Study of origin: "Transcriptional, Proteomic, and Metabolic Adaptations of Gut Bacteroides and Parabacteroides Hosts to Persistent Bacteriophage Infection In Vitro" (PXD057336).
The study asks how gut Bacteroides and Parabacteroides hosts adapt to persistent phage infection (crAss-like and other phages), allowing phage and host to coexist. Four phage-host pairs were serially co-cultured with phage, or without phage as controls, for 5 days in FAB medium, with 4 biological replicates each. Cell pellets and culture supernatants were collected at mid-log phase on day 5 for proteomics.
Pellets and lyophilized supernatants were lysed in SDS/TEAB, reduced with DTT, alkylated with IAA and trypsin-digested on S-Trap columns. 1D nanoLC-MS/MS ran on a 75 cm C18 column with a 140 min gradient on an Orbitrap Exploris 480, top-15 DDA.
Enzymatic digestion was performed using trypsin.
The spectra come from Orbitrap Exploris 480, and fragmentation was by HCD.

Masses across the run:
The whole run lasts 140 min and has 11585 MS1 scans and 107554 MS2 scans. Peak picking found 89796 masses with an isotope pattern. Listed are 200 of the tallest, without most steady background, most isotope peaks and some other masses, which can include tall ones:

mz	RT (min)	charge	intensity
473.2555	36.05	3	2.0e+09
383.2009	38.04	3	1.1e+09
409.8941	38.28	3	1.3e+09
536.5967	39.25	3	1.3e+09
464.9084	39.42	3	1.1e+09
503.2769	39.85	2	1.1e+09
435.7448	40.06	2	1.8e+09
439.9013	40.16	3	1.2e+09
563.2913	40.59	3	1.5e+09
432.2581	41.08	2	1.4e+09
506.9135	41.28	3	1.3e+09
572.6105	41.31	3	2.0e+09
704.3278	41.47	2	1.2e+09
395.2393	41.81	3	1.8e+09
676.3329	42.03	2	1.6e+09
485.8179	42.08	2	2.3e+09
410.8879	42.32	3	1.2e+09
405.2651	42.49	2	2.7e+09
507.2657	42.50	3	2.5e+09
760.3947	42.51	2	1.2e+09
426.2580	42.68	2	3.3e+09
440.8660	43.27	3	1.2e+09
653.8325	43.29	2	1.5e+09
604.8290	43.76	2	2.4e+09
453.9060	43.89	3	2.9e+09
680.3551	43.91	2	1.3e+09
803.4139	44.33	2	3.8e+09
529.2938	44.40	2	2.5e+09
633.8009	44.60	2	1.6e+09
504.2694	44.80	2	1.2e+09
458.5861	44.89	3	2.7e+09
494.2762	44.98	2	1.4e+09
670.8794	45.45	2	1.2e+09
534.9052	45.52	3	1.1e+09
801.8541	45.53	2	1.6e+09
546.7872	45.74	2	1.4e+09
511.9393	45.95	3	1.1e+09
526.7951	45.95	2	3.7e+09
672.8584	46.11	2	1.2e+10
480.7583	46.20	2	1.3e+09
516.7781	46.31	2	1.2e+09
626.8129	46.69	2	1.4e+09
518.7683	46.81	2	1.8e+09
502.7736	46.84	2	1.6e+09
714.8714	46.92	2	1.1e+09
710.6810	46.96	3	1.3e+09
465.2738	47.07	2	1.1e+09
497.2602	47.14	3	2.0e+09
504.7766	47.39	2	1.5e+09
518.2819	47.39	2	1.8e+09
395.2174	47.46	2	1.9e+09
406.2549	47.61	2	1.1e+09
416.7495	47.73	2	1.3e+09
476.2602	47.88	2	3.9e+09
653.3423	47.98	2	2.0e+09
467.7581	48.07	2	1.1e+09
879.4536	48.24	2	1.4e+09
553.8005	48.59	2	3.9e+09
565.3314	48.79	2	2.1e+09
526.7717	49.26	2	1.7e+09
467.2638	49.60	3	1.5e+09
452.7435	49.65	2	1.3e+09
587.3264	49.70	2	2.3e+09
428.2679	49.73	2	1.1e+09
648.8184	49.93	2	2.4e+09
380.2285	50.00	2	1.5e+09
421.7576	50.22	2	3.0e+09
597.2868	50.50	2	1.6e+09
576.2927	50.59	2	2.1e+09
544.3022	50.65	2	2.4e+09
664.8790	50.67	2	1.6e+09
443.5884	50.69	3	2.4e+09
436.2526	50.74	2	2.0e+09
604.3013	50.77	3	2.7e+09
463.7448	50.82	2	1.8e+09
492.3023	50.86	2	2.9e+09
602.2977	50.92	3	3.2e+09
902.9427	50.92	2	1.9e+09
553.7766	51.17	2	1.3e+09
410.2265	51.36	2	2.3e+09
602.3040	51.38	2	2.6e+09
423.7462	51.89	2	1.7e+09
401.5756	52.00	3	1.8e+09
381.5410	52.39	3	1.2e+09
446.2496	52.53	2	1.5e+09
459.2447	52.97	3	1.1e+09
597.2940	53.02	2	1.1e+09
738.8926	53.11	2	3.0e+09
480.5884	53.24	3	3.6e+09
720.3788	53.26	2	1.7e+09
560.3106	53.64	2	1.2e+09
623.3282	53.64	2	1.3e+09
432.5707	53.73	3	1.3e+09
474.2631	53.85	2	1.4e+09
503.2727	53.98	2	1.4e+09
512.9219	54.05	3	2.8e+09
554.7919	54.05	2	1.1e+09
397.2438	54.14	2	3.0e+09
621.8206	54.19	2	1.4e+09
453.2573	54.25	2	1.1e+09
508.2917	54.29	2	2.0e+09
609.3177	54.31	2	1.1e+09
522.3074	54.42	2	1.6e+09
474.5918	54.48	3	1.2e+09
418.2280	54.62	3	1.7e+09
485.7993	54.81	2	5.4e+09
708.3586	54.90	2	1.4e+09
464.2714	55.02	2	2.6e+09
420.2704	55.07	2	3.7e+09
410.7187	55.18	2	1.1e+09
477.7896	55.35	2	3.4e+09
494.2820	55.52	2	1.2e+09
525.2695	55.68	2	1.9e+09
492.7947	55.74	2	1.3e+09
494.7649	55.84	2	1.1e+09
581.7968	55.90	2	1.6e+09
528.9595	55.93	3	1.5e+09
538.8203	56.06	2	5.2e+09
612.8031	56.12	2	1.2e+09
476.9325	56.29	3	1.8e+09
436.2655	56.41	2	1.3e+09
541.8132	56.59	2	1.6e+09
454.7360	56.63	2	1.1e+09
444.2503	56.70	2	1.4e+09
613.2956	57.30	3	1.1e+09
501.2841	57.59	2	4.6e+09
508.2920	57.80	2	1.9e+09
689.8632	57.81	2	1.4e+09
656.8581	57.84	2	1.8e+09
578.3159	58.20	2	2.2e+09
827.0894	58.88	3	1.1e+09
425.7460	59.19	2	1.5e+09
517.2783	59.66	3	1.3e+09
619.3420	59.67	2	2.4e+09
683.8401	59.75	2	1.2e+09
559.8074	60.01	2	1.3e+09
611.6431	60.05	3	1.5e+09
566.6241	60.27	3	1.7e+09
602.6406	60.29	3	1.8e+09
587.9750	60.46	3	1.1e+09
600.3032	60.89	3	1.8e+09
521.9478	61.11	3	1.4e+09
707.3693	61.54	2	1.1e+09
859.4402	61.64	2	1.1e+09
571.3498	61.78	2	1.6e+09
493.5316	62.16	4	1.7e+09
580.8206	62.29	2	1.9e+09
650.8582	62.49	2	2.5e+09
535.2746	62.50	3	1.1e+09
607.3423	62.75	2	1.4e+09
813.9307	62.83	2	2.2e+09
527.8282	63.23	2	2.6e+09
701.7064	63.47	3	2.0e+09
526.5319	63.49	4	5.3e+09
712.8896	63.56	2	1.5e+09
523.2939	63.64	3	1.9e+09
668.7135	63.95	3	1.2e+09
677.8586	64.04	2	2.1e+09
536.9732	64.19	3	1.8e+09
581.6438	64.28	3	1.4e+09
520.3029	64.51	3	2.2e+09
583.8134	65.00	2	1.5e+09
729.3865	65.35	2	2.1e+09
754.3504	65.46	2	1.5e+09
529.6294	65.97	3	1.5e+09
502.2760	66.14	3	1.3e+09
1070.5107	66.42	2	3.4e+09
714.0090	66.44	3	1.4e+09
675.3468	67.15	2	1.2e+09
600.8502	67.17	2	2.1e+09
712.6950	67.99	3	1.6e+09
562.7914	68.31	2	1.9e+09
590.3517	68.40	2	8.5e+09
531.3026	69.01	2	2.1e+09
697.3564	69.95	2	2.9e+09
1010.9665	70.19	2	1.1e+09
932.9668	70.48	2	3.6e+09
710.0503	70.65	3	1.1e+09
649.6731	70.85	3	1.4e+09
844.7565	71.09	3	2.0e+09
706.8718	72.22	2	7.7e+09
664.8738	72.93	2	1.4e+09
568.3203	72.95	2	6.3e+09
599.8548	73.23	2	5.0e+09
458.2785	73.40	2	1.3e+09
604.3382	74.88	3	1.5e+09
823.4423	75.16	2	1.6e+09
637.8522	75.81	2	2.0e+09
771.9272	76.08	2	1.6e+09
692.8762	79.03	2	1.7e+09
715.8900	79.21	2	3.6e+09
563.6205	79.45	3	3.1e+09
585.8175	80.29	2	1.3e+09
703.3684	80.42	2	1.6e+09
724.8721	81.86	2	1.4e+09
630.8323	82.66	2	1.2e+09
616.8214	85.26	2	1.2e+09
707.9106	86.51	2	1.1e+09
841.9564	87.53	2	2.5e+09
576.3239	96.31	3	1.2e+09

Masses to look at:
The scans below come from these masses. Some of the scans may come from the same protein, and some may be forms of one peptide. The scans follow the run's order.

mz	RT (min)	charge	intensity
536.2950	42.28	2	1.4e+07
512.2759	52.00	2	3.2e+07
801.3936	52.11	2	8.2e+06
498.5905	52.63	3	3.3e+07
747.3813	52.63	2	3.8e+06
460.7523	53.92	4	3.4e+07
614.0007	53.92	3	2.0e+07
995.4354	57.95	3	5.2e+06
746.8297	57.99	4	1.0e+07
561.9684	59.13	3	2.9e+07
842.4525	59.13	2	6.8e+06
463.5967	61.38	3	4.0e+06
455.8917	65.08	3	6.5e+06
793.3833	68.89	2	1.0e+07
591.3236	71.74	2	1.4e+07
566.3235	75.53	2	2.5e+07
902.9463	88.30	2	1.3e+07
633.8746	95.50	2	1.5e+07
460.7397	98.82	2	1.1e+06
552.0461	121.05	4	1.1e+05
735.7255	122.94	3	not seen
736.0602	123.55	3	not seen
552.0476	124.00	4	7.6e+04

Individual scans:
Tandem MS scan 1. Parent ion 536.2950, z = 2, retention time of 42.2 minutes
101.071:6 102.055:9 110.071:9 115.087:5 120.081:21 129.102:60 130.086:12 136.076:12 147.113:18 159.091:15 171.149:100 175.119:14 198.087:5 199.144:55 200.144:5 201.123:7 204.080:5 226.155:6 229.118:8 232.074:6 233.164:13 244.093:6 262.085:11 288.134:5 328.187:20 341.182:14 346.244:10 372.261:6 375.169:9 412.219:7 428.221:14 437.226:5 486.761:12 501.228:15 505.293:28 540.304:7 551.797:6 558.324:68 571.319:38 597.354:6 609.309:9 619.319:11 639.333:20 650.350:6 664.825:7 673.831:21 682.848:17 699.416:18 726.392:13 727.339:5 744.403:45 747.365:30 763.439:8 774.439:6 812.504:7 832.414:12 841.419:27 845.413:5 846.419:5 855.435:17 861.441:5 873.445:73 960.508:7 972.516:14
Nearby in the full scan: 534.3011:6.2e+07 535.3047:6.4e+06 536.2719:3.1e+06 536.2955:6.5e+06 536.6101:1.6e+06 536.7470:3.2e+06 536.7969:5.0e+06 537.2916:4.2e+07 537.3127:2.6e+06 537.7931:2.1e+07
Matched peaks:
y1	147.113
y3	346.244
y5	558.324
y6	744.403
y7	873.445
y7^2	437.226
y8	972.516
y8^2	486.761
b2	199.144
b3	328.187
y1-H2O	129.102
y1-NH3	130.086
y2-NH3	201.123
y6-H2O	726.392
y7-H2O	855.435
y7-H2O^2	428.221
a2	171.149
internal-VE	229.118
internal-PDK	341.182
internal-PDKA	412.219
immonium E	102.055
immonium W	159.091
Leading candidate: VVEWPDKAK
Estimated confidence: confident
From: Ribonuclease R (rnr, A0A415NB75, Bacteroides intestinalis)

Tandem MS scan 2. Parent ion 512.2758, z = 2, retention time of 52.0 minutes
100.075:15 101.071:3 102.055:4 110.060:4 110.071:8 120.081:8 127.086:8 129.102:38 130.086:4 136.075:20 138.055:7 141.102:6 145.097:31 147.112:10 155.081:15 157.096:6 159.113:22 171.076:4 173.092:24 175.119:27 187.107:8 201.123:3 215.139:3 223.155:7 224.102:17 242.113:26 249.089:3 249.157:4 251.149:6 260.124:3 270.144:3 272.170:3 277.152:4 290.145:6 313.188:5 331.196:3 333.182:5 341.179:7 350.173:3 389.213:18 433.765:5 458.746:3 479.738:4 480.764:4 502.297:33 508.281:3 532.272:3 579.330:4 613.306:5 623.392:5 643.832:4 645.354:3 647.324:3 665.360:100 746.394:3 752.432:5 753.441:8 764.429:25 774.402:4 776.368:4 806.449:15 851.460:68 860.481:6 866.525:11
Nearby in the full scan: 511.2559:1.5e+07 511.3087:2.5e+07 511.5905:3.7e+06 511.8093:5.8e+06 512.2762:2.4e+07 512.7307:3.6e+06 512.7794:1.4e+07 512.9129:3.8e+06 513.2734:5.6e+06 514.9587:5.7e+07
Matched peaks:
y1	175.119
y2	290.145
y3	389.213
y4	502.297
y5	665.360
y5^2	333.182
y6	764.429
y7	851.460
b2	173.092
b3	260.124
b2-H2O	155.081
b3-H2O	242.113
b4-H2O	341.179
a2	145.097
internal-SV-CO	159.113
internal-SV	187.107
internal-YL-CO	249.157
internal-YL	277.152
internal-SVY	350.173
immonium Y	136.075
Leading candidate: ATSVYLVDR
Estimated confidence: confident
From: Ribonuclease R (rnr, A0A415NB75, Bacteroides intestinalis)

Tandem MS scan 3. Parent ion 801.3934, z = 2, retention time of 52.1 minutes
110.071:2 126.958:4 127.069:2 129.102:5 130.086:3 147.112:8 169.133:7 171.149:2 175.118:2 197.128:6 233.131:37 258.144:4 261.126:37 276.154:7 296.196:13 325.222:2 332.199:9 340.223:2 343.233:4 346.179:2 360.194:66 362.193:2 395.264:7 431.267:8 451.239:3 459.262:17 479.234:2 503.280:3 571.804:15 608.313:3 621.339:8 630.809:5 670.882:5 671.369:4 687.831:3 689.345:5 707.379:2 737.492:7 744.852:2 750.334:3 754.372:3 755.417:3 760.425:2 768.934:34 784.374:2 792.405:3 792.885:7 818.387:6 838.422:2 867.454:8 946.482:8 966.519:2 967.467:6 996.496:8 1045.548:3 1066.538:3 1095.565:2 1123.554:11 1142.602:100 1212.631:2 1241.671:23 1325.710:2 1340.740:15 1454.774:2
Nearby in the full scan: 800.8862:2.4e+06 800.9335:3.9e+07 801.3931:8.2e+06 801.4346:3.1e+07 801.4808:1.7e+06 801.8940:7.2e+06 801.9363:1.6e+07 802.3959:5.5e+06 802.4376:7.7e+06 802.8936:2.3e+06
Matched peaks:
y1	175.118
y5	608.313
y6	707.379
y7	838.422
y8	967.467
y9	1066.538
y10	1123.554
y11^2	630.809
y12^2	687.831
y13^2	744.852
b4	479.234
a4	451.239
p-NH3^2	792.885
immonium H	110.071
Leading candidate: LNNHGVEMVGTFQR
Estimated confidence: fairly confident
From: Ribonuclease R (rnr, A0A415NB75, Bacteroides intestinalis)
Likely also present: M(+15.99)IVVPVKEGENIEK, 2+, precursor 800.93. Ions: y1 147.112, b2 261.126, y2 276.154, b3 360.194, b4 459.262, y4 503.280, y6 689.345, y7 818.387, y8 946.482, y9 1045.548, y10 1142.602, b11 1212.631, y11 1241.671, b12 1325.710, y12 1340.740

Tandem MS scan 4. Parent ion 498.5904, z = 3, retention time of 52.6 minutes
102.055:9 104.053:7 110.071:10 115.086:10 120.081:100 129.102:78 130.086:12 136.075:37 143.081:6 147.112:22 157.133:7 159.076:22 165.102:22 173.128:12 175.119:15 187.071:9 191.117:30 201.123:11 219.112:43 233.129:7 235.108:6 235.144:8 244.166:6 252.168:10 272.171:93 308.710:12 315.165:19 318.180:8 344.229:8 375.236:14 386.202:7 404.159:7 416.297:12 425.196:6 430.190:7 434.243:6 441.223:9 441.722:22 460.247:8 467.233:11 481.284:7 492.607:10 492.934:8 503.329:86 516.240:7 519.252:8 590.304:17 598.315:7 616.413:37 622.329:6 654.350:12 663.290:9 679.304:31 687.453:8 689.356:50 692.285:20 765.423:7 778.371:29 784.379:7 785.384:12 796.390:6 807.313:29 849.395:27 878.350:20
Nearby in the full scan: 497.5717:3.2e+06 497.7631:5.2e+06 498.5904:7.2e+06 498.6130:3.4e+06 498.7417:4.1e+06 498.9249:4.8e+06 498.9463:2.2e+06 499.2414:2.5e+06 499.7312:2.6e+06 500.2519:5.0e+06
Matched peaks:
y1	147.112
y3	416.297
y4	503.329
y4^2	252.168
y5	616.413
y5^2	308.710
y6	687.453
y6^2	344.229
y10^2	590.304
y11^2	654.350
y12^3	460.247
b2	187.071
b3	315.165
b4	430.190
b6	692.285
b7	807.313
b7^2	404.159
b8	878.350
y1-H2O	129.102
y1-NH3	130.086
a2	159.076
immonium F	120.081
Leading candidate: DAKDFDDALSIRK
Estimated confidence: confident
From: Ribonuclease R (rnr, A0A415NB75, Bacteroides intestinalis)
Likely also present: FAVYEDPR, 2+, precursor 498.74. Ions: y1 175.119, b2 219.112, y2 272.171, b3 318.180, y4 516.240, y5 679.304, y6 778.371

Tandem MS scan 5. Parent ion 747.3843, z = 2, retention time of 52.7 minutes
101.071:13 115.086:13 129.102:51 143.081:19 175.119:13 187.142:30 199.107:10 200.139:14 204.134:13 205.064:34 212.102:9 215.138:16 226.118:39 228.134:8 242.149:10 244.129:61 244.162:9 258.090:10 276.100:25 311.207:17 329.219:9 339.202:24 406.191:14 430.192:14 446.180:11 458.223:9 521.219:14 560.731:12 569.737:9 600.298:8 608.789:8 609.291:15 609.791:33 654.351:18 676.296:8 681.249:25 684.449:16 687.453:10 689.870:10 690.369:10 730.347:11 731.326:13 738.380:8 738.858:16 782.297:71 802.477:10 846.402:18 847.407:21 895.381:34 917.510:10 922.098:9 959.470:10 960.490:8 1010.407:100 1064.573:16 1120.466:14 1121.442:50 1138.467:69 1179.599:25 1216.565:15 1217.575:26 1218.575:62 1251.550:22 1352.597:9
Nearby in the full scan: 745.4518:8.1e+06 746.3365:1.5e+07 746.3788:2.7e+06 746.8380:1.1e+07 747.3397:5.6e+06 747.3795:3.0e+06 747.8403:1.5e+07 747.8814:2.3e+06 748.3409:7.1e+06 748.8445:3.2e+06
Same neutral mass as scan 4, at another charge and at about the same time. Recurring here: scan 4's b4, y6 and y11^2.
Matched peaks:
y6	687.453
y7	802.477
y8	917.510
y9	1064.573
y10	1179.599
y11^2	654.351
y12^2	689.870
b4	430.192
y1-H2O	129.102
p-H2O^2	738.380
y12^2 13C	690.369
Leading candidate: DAKDFDDALSIRK
Estimated confidence: fairly confident
From: Ribonuclease R (rnr, A0A415NB75, Bacteroides intestinalis)
Likely also present: AATLQDITC(+57.02)DSDGK, 2+, precursor 747.84. Ions: b2 143.081, y2 204.134, b3 244.129, y4 406.191, y5 521.219, b6 600.298, y6 681.249, y7 782.297, y8 895.381, y9 1010.407, y10 1138.467, y11 1251.550, y12 1352.597

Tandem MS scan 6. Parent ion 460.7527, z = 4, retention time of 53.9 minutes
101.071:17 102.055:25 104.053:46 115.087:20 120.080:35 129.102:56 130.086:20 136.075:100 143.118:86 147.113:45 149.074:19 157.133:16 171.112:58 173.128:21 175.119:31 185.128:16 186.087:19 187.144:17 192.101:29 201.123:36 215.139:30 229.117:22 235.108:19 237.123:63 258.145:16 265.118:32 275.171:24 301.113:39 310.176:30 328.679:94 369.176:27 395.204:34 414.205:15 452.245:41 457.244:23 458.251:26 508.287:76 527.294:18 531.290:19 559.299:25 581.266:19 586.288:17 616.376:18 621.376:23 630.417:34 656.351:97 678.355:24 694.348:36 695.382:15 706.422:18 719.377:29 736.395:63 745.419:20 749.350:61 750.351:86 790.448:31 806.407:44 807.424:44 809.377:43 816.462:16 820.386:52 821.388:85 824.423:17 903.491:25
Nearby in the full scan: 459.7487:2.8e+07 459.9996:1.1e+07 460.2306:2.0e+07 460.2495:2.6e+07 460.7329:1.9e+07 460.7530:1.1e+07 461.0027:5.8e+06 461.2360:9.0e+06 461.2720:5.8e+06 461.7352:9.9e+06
Matched peaks:
y1	175.119
y5	616.376
y6	745.419
y7	816.462
y8	903.491
y8^2	452.245
b4	414.205
b5	527.294
b7	695.382
b8	824.423
b7-NH3	678.355
b8-H2O	806.407
a2	115.087
immonium E	102.055
Leading candidate: AADRIPAEISAEEIAKR
Estimated confidence: fairly confident
From: Ribonuclease R (rnr, A0A415NB75, Bacteroides intestinalis)

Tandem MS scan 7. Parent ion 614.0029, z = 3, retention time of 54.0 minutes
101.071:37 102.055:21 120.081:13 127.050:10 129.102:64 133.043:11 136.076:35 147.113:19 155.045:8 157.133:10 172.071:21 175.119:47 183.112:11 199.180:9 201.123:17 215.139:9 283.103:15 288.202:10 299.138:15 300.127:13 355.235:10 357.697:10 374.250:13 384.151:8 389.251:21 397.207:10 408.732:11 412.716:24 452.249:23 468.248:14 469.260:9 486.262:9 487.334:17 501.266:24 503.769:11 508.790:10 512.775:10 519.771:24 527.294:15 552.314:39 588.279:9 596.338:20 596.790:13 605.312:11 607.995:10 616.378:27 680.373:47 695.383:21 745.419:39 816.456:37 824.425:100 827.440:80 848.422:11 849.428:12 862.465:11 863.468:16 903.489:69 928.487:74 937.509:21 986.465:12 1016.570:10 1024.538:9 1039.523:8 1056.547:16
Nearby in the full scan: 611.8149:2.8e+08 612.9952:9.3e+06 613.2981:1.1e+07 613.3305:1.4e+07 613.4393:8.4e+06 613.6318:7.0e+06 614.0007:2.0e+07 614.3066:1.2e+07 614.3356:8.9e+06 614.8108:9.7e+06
The same neutral mass as scan 6, in a different charge state and at about the same time. Shared peaks include that scan's b7, b8, y1, y5, y6, y7, y8 and y8^2.
Matched peaks:
y1	175.119
y3	374.250
y4	487.334
y5	616.378
y6	745.419
y7	816.456
y7^2	408.732
y8	903.489
y8^2	452.249
y9	1016.570
y9^2	508.790
b5	527.294
b7	695.383
b8	824.425
b8^2	412.716
b9	937.509
b9^2	469.260
b10	1024.538
b10^2	512.775
b10-H2O^2	503.769
p-H2O^3	607.995
immonium E	102.055
Leading candidate: AADRIPAEISAEEIAKR
Estimated confidence: confident
From: Ribonuclease R (rnr, A0A415NB75, Bacteroides intestinalis)
Likely also present: GNQTFQYTIR, 2+, precursor 614.31. Ions: b2 172.071, y2 288.202, b3 300.127, y3 389.251, y4 552.314, y5 680.373, y6 827.440, y7 928.487, y8 1056.547

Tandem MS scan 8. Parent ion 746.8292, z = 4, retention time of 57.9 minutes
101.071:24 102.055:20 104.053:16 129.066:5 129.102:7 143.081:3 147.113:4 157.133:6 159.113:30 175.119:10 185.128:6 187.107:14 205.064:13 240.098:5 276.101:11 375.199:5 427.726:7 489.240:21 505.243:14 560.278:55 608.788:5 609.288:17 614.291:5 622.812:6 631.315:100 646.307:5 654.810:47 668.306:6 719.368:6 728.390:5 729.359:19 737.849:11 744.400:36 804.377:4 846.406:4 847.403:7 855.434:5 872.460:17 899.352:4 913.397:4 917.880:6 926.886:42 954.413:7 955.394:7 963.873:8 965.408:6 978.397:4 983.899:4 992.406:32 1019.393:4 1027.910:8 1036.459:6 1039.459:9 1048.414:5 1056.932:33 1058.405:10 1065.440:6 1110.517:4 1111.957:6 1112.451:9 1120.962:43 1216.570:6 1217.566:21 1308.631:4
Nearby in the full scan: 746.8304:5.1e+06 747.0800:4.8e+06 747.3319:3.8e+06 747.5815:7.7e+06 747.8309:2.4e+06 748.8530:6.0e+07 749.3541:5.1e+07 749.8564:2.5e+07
Matched peaks:
y1	175.119
y3	375.199
y4	489.240
y5	560.278
y6	631.315
y7	744.400
y8	872.460
b2	187.107
b9	1039.459
b16^2	926.886
b17^2	992.406
b18^2	1056.932
b19^2	1120.962
y6-NH3	614.291
y8-NH3	855.434
y8-H2O^2	427.726
b16-H2O^2	917.880
b17-NH3^2	983.899
b18-NH3^2	1048.414
b19-H2O^2	1111.957
b19-NH3^2	1112.451
a2	159.113
internal-AA	143.081
internal-IA-CO	157.133
internal-IA	185.128
immonium Q	101.071
immonium E	102.055
immonium M	104.053
Leading candidate: SVSETKYEDLC(+57.02)DHSSNMEQIAANAER
Estimated confidence: fairly confident
From: Ribonuclease R (rnr, A0A415NB75, Bacteroides intestinalis)

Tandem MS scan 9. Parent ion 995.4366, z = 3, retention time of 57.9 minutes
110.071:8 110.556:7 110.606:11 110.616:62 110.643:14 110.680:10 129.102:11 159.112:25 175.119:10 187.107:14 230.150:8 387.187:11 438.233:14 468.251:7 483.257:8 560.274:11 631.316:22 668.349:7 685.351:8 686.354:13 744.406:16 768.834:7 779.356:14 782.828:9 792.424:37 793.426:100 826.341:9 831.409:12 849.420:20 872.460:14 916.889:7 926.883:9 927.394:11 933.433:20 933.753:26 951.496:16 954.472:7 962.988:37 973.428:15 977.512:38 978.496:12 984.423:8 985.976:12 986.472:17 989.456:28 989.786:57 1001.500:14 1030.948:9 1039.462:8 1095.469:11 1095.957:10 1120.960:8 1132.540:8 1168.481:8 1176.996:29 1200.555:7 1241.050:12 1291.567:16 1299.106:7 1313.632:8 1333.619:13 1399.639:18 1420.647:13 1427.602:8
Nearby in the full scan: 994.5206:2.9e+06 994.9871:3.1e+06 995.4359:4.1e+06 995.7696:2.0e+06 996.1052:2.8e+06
The same neutral mass as scan 8, at another charge and at about the same time. Shared peaks include scan 8's b9, b16^2, b19^2, y1, y5, y6, y7 and y8.
Matched peaks:
y1	175.119
y5	560.274
y6	631.316
y7	744.406
y8	872.460
y9	1001.500
y10	1132.540
y12	1333.619
y13	1420.647
y14^2	779.356
y16^2	916.889
y17^2	973.428
y18^2	1030.948
y19^2	1095.469
y20^2	1176.996
y21^2	1241.050
y22^2	1291.567
b2	187.107
b9	1039.462
b12	1427.602
b13^2	782.828
b14^2	826.341
b16^2	926.883
b19^2	1120.960
b20-H2O^2	1168.481
a2	159.112
immonium H	110.071
Leading candidate: SVSETKYEDLC(+57.02)DHSSNMEQIAANAER
Estimated confidence: confident
From: Ribonuclease R (rnr, A0A415NB75, Bacteroides intestinalis)

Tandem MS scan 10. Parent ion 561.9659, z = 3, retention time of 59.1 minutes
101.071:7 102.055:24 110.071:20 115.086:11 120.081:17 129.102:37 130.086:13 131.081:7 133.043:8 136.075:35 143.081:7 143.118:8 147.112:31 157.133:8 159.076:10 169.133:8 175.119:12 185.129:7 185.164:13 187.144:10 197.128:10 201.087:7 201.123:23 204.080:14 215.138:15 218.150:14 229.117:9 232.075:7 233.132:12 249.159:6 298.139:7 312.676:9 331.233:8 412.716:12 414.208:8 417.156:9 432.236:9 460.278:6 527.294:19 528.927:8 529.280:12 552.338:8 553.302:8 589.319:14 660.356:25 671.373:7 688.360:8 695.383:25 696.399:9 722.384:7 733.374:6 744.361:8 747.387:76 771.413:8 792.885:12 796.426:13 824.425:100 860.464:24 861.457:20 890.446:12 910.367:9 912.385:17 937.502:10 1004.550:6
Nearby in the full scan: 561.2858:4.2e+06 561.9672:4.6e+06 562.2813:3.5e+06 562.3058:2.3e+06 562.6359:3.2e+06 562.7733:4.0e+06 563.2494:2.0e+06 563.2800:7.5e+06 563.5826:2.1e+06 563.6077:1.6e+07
Relative to scan 6, this peptide measures about 156.11 Da lighter. Recurring here: scan 6's b4, b5, b7 and b8. Shifted by that mass: scan 6's y5 to 460.278 (y4 here), y6 to 589.319 (y5 here), y7 to 660.356 (y6 here), y8 to 747.387 (y7 here).
Matched peaks:
y1	147.112
y2	218.150
y3	331.233
y4	460.278
y5	589.319
y6	660.356
y7	747.387
y8	860.464
y14^2	771.413
b2	143.081
b4	414.208
b5	527.294
b6^2	312.676
b7	695.383
b8	824.425
b8^2	412.716
b9	937.502
y1-H2O	129.102
y1-NH3	130.086
y2-NH3	201.123
a2	115.086
a8	796.426
internal-SA-CO	131.081
internal-IA-CO	157.133
internal-SA	159.076
internal-IA	185.129
internal-AE	201.087
internal-PAE	298.139
immonium E	102.055
Leading candidate: AADRIPAEISAEEIAK
Estimated confidence: confident
From: Ribonuclease R (rnr, A0A415NB75, Bacteroides intestinalis)

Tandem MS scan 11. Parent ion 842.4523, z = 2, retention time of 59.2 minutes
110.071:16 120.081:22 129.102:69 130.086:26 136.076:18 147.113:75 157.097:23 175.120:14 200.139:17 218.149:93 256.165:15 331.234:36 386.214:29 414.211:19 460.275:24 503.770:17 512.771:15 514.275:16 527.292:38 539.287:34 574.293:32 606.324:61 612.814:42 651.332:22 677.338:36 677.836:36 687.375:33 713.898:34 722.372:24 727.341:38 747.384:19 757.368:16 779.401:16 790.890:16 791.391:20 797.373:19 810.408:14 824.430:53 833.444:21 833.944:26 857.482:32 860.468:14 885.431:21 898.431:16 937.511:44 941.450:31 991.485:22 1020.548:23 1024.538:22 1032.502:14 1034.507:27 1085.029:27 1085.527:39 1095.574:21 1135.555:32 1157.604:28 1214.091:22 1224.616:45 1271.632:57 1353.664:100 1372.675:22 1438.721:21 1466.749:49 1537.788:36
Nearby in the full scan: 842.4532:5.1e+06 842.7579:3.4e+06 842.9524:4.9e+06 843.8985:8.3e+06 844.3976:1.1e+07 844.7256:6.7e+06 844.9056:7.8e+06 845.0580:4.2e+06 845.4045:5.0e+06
The same neutral mass as scan 10, in a different charge state and at about the same time. Shared peaks include scan 10's b8, b9, y1, y2, y3, y4, y7 and y8.
Matched peaks:
y1	147.113
y2	218.149
y3	331.234
y4	460.275
y7	747.384
y8	860.468
y11	1157.604
y13^2	713.898
b4	414.211
b5	527.292
b8	824.430
b9	937.511
b10	1024.538
b10^2	512.771
b11	1095.574
b12	1224.616
b12^2	612.814
b13	1353.664
b13^2	677.338
b14	1466.749
b15	1537.788
y1-H2O	129.102
y1-NH3	130.086
y2-H2O	200.139
b10-H2O^2	503.770
b11-H2O^2	539.287
p-H2O^2	833.444
p-NH3^2	833.944
b13^2 13C	677.836
Leading candidate: AADRIPAEISAEEIAK
Estimated confidence: confident
From: Ribonuclease R (rnr, A0A415NB75, Bacteroides intestinalis)
Likely also present: VGVTTSVSVDHATPAAFYAHQPNR, 3+, precursor 842.42. Ions: b2 157.097, y1 175.120, b3 256.165, y3 386.214, y4 514.275, y5 651.332, y6 722.372, y7 885.431, y8 1032.502, y11 1271.632, y12 1372.675

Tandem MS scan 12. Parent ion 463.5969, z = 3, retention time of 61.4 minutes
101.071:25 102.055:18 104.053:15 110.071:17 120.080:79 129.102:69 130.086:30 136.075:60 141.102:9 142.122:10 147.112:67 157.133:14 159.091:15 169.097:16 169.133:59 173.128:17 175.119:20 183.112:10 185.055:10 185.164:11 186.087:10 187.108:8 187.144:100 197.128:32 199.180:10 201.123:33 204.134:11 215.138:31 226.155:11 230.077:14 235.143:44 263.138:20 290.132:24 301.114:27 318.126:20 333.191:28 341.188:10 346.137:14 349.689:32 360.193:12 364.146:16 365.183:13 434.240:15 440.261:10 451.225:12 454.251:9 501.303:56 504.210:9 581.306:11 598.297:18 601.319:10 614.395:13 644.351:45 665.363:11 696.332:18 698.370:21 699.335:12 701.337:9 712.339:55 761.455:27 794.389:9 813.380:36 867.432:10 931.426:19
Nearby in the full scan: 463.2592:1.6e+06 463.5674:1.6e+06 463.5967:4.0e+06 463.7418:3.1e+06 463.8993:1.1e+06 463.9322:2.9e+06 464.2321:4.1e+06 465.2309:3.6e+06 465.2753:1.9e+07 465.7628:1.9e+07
Matched peaks:
y1	147.112
y4	501.303
y6	761.455
b2	215.138
y1-H2O	129.102
y1-NH3	130.086
b2-H2O	197.128
a2	187.144
internal-AND	301.114
immonium E	102.055
immonium F	120.080
Leading candidate: TLANDIFIPKEK
Estimated confidence: fairly confident
From: Ribonuclease R (rnr, A0A415NB75, Bacteroides intestinalis)

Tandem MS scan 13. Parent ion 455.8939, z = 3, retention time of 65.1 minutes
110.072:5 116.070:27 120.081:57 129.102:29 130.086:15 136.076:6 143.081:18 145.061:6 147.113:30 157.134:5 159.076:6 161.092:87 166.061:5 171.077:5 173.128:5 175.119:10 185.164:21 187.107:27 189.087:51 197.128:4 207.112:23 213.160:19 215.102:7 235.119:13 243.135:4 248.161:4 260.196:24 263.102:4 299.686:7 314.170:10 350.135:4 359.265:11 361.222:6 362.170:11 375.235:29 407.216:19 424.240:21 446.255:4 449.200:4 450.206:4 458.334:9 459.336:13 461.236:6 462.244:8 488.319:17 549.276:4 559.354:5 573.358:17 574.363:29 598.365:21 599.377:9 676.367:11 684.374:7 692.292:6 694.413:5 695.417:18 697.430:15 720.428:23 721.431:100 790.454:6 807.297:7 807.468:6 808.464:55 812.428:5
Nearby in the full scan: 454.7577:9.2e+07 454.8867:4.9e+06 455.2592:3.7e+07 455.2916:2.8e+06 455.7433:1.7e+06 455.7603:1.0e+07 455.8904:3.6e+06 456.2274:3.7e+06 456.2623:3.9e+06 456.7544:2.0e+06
Relative to scan 4, this peptide measures about 128.09 Da lighter. Shared peaks include scan 4's b6. Moved by the same mass: that scan's y4 to 375.235 (y3 here), y5 to 488.319 (y4 here), y6 to 559.354 (y5 here).
Matched peaks:
y1	175.119
y3	375.235
y4	488.319
y5	559.354
b6	692.292
a2	159.076
immonium F	120.081
Leading candidate: DAKDFDDALSIR
Estimated confidence: fairly confident
From: Ribonuclease R (rnr, A0A415NB75, Bacteroides intestinalis)
Likely also present: TSFDVVLK, 2+, precursor 454.76. Ions: y1 147.113, b2 189.087, y2 260.196, y3 359.265, y4 458.334, y5 573.358, y6 720.428

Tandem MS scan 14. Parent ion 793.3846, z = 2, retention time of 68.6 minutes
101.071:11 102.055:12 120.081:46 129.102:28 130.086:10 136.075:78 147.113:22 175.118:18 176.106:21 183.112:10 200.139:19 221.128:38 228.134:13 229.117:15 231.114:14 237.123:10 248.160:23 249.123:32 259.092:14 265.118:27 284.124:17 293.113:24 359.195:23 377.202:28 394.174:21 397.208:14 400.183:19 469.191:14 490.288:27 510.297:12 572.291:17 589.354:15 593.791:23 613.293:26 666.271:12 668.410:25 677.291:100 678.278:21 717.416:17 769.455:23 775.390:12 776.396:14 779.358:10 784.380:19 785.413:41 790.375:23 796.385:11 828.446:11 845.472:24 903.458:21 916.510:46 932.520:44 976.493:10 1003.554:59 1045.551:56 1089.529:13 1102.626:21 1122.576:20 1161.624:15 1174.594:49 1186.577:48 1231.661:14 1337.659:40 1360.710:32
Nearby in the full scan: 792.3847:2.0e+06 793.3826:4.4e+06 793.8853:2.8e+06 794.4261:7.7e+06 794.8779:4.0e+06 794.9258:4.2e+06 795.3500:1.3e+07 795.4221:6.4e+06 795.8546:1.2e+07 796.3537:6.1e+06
Matched peaks:
y1	147.113
y2	248.160
y3	377.202
y4	490.288
y5	589.354
y6	717.416
y7	845.472
y8	916.510
y9	1045.551
y10	1174.594
y11	1337.659
b2	249.123
y1-H2O	129.102
y1-NH3	130.086
y3-H2O	359.195
y7-NH3	828.446
b2-H2O	231.114
b3-H2O	394.174
a2	221.128
p-H2O^2	784.380
internal-QV-CO	200.139
internal-QV	228.134
internal-TY-CO	237.123
internal-EE	259.092
internal-TY	265.118
internal-YE	293.113
immonium Q	101.071
immonium E	102.055
immonium F	120.081
immonium Y	136.075
Leading candidate: FTYEEAQQVIETK
Estimated confidence: fairly confident
From: Ribonuclease R (rnr, A0A415NB75, Bacteroides intestinalis)

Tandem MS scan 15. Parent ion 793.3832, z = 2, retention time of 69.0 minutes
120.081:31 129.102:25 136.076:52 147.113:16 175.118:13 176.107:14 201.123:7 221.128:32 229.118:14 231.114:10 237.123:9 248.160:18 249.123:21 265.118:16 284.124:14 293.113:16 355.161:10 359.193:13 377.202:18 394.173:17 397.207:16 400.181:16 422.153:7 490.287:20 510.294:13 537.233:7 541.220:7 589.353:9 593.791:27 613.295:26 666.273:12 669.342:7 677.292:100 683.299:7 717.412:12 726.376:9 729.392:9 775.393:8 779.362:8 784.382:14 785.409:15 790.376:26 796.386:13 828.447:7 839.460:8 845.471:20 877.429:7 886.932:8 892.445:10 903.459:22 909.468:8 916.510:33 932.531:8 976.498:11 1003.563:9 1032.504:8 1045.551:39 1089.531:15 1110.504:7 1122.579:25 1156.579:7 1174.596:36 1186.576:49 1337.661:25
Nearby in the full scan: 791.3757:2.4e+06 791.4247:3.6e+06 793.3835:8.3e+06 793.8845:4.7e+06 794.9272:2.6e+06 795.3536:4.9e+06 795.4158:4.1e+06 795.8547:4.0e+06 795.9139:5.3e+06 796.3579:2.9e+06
Same precursor as scan 14 and at about the same time. The peaks in common include scan 14's y4, y5, y6, y7, y8, y9, y10 and y11.
Matched peaks:
y1	147.113
y2	248.160
y3	377.202
y4	490.287
y5	589.353
y6	717.412
y7	845.471
y8	916.510
y9	1045.551
y10	1174.596
y11	1337.661
b2	249.123
y1-H2O	129.102
y3-H2O	359.193
y7-NH3	828.447
y10-H2O	1156.579
b2-H2O	231.114
b3-H2O	394.173
a2	221.128
p-H2O^2	784.382
internal-TY-CO	237.123
internal-TY	265.118
internal-YE	293.113
internal-YEE	422.153
immonium F	120.081
immonium Y	136.076
Leading candidate: FTYEEAQQVIETK
Estimated confidence: fairly confident
From: Ribonuclease R (rnr, A0A415NB75, Bacteroides intestinalis)

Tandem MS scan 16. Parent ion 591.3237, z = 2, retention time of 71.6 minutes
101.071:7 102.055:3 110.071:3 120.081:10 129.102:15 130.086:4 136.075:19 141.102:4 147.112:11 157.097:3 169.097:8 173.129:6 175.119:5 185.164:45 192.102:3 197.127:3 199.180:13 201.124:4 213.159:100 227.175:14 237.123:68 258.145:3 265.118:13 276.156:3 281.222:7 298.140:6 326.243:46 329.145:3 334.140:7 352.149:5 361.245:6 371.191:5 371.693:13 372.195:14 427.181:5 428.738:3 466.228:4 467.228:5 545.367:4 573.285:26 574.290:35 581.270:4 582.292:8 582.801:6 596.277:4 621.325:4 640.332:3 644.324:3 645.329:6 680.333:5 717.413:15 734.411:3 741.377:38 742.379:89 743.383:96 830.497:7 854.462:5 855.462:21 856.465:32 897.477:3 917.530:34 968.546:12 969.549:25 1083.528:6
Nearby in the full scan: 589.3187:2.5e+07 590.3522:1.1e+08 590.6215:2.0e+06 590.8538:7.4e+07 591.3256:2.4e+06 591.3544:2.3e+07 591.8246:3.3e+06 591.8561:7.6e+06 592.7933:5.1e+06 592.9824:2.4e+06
Matched peaks:
y1	147.112
y3	361.245
y5	545.367
y7	717.413
y8	830.497
y9	917.530
b2	265.118
b3	352.149
y1-H2O	129.102
y1-NH3	130.086
b3-H2O	334.140
a2	237.123
immonium Y	136.075
Leading candidate: TYSLGDAITIK
Estimated confidence: confident
From: Ribonuclease R (rnr, A0A415NB75, Bacteroides intestinalis)
Likely also present: VLILPAPAEEK, 2+, precursor 590.35. Ions: b2 213.159, y2 276.156, b3 326.243, y5 573.285, y6 644.324, y7 741.377, y8 854.462

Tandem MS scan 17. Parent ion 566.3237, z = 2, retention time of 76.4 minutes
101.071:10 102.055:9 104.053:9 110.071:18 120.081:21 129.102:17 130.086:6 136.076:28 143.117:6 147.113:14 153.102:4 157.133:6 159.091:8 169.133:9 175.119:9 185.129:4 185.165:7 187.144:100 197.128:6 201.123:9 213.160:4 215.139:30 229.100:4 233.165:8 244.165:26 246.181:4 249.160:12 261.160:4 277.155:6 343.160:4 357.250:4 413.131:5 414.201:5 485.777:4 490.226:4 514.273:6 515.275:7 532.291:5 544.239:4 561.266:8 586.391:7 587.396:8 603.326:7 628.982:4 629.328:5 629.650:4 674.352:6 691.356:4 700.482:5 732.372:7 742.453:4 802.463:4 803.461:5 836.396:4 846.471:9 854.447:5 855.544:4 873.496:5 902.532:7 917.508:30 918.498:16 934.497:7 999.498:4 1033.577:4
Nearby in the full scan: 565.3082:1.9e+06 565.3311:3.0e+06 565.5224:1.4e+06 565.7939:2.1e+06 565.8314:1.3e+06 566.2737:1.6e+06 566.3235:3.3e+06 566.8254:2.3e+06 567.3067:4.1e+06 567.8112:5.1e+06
Relative to scan 12, the neutral mass is about 257.14 Da lighter. Shared peaks include scan 12's b2 and y1. Moved by the same mass: scan 12's y4 to 244.165 (y2 here).
Matched peaks:
y1	147.113
y2	244.165
y3	357.250
y7	846.471
y8	917.508
b2	215.139
y1-H2O	129.102
y1-NH3	130.086
b2-H2O	197.128
a2	187.144
internal-NDI	343.160
internal-LAND	414.201
internal-NDIF	490.226
immonium F	120.081
Leading candidate: TLANDIFIPK
Estimated confidence: confident
From: Ribonuclease R (rnr, A0A415NB75, Bacteroides intestinalis)

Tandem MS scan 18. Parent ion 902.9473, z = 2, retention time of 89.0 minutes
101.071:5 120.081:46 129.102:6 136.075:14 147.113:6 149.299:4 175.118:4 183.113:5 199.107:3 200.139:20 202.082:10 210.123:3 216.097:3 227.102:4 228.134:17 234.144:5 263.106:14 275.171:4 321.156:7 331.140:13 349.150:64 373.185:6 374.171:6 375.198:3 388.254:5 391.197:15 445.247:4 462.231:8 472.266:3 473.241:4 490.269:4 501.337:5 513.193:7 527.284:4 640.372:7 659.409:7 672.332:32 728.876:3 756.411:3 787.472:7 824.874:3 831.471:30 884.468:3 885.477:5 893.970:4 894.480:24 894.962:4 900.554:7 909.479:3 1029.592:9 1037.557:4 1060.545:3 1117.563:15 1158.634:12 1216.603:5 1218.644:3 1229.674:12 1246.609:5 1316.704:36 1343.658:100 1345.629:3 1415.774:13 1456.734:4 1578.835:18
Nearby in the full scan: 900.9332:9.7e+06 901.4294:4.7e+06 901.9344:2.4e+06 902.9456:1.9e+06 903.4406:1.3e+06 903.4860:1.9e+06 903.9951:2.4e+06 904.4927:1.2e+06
Matched peaks:
y1	175.118
y3	375.198
y7	831.471
y10	1060.545
y11	1117.563
y12	1246.609
y13	1343.658
y13^2	672.332
y14	1456.734
y14^2	728.876
b2	202.082
b3	349.150
b4	462.231
b3-H2O	331.140
a3	321.156
internal-PE-CO	199.107
internal-PE	227.102
internal-SFIP	445.247
internal-DPIF	473.241
internal-PEGGGD	513.193
immonium F	120.081
Leading candidate: NSFIPEGGGDPIFVAER
Estimated confidence: confident
From: Ribonuclease R (rnr, A0A415NB75, Bacteroides intestinalis)
Likely also present: QVYVSAEEIQSALLQK, 2+, precursor 903.49. Ions: y1 147.113, b2 228.134, y2 275.171, y3 388.254, b3 391.197, b4 490.269, y4 501.337, y6 659.409, y7 787.472, y8 900.554, y9 1029.592, y10 1158.634, y11 1229.674, y12 1316.704, y13 1415.774, y14 1578.835

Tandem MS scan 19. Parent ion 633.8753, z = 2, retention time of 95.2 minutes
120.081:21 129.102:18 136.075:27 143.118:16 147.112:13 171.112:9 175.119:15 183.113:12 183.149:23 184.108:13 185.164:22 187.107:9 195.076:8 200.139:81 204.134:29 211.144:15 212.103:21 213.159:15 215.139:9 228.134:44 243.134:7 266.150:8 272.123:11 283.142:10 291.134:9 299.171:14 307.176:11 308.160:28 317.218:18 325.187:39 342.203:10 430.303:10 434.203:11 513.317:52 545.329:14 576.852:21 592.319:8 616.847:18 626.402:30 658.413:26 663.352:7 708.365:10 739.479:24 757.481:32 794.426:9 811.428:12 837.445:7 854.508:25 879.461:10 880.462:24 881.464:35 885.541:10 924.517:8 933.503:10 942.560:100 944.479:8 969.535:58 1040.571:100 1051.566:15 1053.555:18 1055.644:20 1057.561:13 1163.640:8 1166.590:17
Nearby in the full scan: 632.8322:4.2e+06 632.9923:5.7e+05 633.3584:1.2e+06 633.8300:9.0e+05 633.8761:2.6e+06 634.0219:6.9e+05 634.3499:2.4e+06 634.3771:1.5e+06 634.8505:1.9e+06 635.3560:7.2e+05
Matched peaks:
y1	147.112
y2	204.134
y3	317.218
y4	430.303
y5	545.329
y6	658.413
y7	757.481
y8	885.541
y9	942.560
y10	1055.644
y11^2	576.852
b2	212.103
b3	325.187
b8	837.445
y1-H2O	129.102
y2-NH3	187.107
b2-NH3	195.076
b3-H2O	307.176
b3-NH3	308.160
b9-NH3	933.503
a2	184.108
internal-IDI	342.203
Leading candidate: NPIGQVIDILGK
Estimated confidence: confident
From: Ribonuclease R (rnr, A0A415NB75, Bacteroides intestinalis)
Likely also present: NLADDILPQLR, 2+, precursor 634.35. Ions: y1 175.119, b2 228.134, b3 299.171, y4 513.317, y5 626.402, y6 739.479, y7 854.508, y8 969.535, y9 1040.571

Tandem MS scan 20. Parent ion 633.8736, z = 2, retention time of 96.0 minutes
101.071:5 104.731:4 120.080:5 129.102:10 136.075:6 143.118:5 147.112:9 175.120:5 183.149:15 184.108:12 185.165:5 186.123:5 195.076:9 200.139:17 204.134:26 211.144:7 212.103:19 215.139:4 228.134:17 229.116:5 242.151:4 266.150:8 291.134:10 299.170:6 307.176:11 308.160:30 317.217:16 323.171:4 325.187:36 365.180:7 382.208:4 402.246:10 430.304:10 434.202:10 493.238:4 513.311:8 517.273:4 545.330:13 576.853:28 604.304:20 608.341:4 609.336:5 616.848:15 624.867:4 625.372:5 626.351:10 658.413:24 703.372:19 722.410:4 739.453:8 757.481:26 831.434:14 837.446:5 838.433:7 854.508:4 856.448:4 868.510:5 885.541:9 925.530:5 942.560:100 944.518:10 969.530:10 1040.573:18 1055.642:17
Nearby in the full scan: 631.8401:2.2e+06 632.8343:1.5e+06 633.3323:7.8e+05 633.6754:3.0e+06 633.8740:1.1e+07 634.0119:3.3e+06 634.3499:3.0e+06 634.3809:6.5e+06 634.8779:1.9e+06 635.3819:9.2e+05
Same precursor as scan 19. Recurring here: scan 19's y4, y5, y6, y7, y8, y9, y10 and y11^2.
Matched peaks:
y1	147.112
y2	204.134
y3	317.217
y4	430.304
y5	545.330
y6	658.413
y7	757.481
y8	885.541
y9	942.560
y10	1055.642
y11^2	576.853
b2	212.103
b3	325.187
b4	382.208
b6	609.336
b8	837.446
y1-H2O	129.102
y2-H2O	186.123
y8-NH3	868.510
y9-NH3	925.530
b2-NH3	195.076
b3-H2O	307.176
b3-NH3	308.160
b4-NH3	365.180
b5-NH3	493.238
a2	184.108
p-H2O^2	624.867
internal-PI-CO	183.149
internal-PI	211.144
internal-ID	229.116
internal-IGQ	299.170
immonium Q	101.071
p-H2O^2 13C	625.372
Leading candidate: NPIGQVIDILGK
Estimated confidence: confident
From: Ribonuclease R (rnr, A0A415NB75, Bacteroides intestinalis)
Likely also present: VQLDEIGTVLQVSDGVAR, 3+, precursor 633.68. Ions: y1 175.120, b2 228.134, y4 402.246, y5 517.273, y6 604.304, y7 703.372, y8 831.434, y9 944.518

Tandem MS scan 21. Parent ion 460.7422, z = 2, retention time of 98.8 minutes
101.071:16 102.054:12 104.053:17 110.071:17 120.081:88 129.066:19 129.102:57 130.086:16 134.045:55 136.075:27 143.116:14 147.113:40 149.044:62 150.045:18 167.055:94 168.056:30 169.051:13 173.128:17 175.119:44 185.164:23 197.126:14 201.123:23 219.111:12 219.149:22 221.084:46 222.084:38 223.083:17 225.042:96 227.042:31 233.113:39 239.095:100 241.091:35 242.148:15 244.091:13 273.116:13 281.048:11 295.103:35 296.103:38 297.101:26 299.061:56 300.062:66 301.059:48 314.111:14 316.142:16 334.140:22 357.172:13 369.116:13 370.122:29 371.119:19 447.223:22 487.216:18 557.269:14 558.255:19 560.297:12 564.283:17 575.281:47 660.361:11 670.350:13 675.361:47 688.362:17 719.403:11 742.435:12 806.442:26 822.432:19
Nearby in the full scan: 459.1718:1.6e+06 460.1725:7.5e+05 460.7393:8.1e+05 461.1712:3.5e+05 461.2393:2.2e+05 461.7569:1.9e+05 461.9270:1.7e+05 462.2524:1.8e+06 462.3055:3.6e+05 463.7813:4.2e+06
Matched peaks:
y1	134.045
y2	233.113
b2	242.148
b3	357.172
b5	575.281
b6	688.362
b4-NH3	487.216
b5-H2O	557.269
b5-NH3	558.255
b6-H2O	670.350
a1	101.071
immonium F	120.081
Leading candidate: QLDFALVD
Estimated confidence: fairly confident
From: Ribonuclease R (rnr, A0A415NB75, Bacteroides intestinalis)

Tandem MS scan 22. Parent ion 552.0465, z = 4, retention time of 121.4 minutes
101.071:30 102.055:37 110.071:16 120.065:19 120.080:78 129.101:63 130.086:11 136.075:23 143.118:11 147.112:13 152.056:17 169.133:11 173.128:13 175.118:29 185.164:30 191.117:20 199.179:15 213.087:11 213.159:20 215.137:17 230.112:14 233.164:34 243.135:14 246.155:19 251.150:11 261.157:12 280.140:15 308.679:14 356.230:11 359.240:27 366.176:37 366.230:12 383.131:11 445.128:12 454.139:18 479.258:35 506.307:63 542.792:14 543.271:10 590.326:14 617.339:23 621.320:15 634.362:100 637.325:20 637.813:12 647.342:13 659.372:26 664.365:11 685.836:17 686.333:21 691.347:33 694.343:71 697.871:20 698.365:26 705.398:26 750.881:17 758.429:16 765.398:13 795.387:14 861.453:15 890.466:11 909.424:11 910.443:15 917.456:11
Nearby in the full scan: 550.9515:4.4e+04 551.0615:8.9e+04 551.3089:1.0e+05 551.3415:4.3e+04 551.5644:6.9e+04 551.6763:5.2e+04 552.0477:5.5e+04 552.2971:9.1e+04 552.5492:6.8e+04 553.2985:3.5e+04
Matched peaks:
y1	175.118
y2	246.155
y3	359.240
y4	506.307
y5	634.362
y6	705.398
b2	251.150
b3	366.176
b4	479.258
b6	691.347
b11^2	637.325
b12^2	694.343
b13^2	750.881
y5-NH3	617.339
b12-NH3^2	685.836
internal-PD	213.087
internal-FI-CO	233.164
internal-FI	261.157
immonium Q	101.071
immonium E	102.055
immonium H	110.071
immonium F	120.080
b12-NH3^2 13C	686.333
Leading candidate: IHDLPDPEKLDNLAQFIAR
Estimated confidence: confident
From: Ribonuclease R (rnr, A0A415NB75, Bacteroides intestinalis)

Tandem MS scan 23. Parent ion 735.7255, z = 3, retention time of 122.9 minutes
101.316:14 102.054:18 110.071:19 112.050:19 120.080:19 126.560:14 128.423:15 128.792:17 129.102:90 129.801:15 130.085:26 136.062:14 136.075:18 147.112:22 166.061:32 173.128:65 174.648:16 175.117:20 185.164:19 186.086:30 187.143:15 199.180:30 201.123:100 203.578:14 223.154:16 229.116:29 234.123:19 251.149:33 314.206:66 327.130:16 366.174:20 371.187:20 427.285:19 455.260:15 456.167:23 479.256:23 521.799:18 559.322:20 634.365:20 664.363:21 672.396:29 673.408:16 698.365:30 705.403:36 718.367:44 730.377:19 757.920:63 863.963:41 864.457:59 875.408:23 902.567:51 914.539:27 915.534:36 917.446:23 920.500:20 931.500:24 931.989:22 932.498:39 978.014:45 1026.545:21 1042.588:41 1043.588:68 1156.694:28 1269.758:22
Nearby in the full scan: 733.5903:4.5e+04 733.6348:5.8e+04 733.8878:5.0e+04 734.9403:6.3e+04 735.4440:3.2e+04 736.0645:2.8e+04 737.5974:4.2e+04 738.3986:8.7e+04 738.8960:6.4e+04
Same neutral mass as scan 22, in a different charge state, but 2 min later. The peaks in common include that scan's b2, b3, b4, y1, y5 and y6.
Matched peaks:
y1	175.117
y5	634.365
y6	705.403
y13^2	757.920
y15^2	863.963
y16^2	920.500
y17^2	978.014
b2	251.149
b3	366.174
b4	479.256
b8	917.446
a2	223.154
immonium E	102.054
immonium H	110.071
immonium F	120.080
y15^2 13C	864.457
Leading candidate: IHDLPDPEKLDNLAQFIAR
Estimated confidence: fairly confident
From: Ribonuclease R (rnr, A0A415NB75, Bacteroides intestinalis)

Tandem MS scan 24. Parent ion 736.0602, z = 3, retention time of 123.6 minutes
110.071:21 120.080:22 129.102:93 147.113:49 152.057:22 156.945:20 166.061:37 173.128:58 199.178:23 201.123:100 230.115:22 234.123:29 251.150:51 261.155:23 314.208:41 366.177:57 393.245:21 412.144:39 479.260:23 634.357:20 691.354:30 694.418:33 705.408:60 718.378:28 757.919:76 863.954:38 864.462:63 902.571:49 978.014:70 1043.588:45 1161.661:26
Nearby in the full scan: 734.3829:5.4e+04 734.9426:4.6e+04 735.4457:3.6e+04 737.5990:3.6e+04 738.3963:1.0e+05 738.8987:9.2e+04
Matched peaks:
y6	705.408
y13^2	757.919
y15^2	863.954
y17^2	978.014
b2	251.150
b3	366.177
b4	479.260
immonium H	110.071
immonium F	120.080
y15^2 13C	864.462
Leading candidate: IHDLPDPEKLDNLAQFIAR with an M+1 precursor
Estimated confidence: fairly confident
From: Ribonuclease R (rnr, A0A415NB75, Bacteroides intestinalis)

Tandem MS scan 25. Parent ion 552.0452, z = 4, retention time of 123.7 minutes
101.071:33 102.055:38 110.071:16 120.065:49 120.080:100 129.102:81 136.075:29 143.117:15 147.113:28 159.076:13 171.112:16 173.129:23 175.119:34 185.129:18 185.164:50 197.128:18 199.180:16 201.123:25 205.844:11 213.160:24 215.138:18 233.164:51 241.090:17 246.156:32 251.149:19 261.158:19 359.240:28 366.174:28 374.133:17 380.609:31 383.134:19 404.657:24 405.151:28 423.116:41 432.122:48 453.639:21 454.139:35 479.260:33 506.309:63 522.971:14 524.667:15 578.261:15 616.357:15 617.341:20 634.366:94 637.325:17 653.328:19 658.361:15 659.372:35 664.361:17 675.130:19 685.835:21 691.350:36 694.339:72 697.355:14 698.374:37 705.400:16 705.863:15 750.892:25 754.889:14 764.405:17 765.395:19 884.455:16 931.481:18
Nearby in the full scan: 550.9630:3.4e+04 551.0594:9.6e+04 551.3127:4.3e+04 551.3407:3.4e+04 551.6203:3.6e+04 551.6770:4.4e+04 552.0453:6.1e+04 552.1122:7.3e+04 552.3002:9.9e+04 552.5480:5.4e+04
Same neutral mass as scan 23, at another charge. Shared peaks include scan 23's b2, b3, b4, y1, y5 and y6.
Matched peaks:
y1	175.119
y2	246.156
y3	359.240
y4	506.309
y5	634.366
y6	705.400
b2	251.149
b3	366.174
b4	479.260
b11^2	637.325
b12^2	694.339
b13^2	750.892
y5-NH3	617.341
b12-NH3^2	685.835
internal-PEKLDN	697.355
immonium Q	101.071
immonium E	102.055
immonium H	110.071
immonium F	120.080
Leading candidate: IHDLPDPEKLDNLAQFIAR
Estimated confidence: confident
From: Ribonuclease R (rnr, A0A415NB75, Bacteroides intestinalis)

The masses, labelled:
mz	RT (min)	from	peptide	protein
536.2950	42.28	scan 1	VVEWPDKAK	rnr
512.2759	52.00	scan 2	ATSVYLVDR	rnr
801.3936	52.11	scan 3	LNNHGVEMVGTFQR	rnr
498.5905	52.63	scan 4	DAKDFDDALSIRK	rnr
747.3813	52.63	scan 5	DAKDFDDALSIRK	rnr
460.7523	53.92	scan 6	AADRIPAEISAEEIAKR	rnr
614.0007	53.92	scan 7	AADRIPAEISAEEIAKR	rnr
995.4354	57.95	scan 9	SVSETKYEDLC(+57.02)DHSSNMEQIAANAER	rnr
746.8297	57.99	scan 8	SVSETKYEDLC(+57.02)DHSSNMEQIAANAER	rnr
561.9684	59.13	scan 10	AADRIPAEISAEEIAK	rnr
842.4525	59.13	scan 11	AADRIPAEISAEEIAK	rnr
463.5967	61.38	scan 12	TLANDIFIPKEK	rnr
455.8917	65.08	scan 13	DAKDFDDALSIR	rnr
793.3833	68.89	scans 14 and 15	FTYEEAQQVIETK	rnr
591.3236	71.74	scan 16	TYSLGDAITIK	rnr
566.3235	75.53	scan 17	TLANDIFIPK	rnr
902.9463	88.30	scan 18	NSFIPEGGGDPIFVAER	rnr
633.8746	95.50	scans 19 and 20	NPIGQVIDILGK	rnr
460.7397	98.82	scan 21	QLDFALVD	rnr
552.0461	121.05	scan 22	IHDLPDPEKLDNLAQFIAR	rnr
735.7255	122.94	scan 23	IHDLPDPEKLDNLAQFIAR	rnr
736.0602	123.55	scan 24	IHDLPDPEKLDNLAQFIAR with an M+1 precursor	rnr
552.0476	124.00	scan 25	IHDLPDPEKLDNLAQFIAR	rnr

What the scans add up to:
- Scans 1, 2, 3, 4, 5, 6, 7, 8, 9, 10, 11, 12, 13, 14, 15, 16, 17, 18, 19, 20, 21, 22, 23, 24 and 25: 16 peptides of Ribonuclease R (rnr, A0A415NB75, Bacteroides intestinalis). These scans cover residues 77-90, 96-112, 170-181, 195-215, 243-259, 274-286, 319-327, 380-392, 483-501, 591-616, 687-697 and 707-714 of its 714 residues.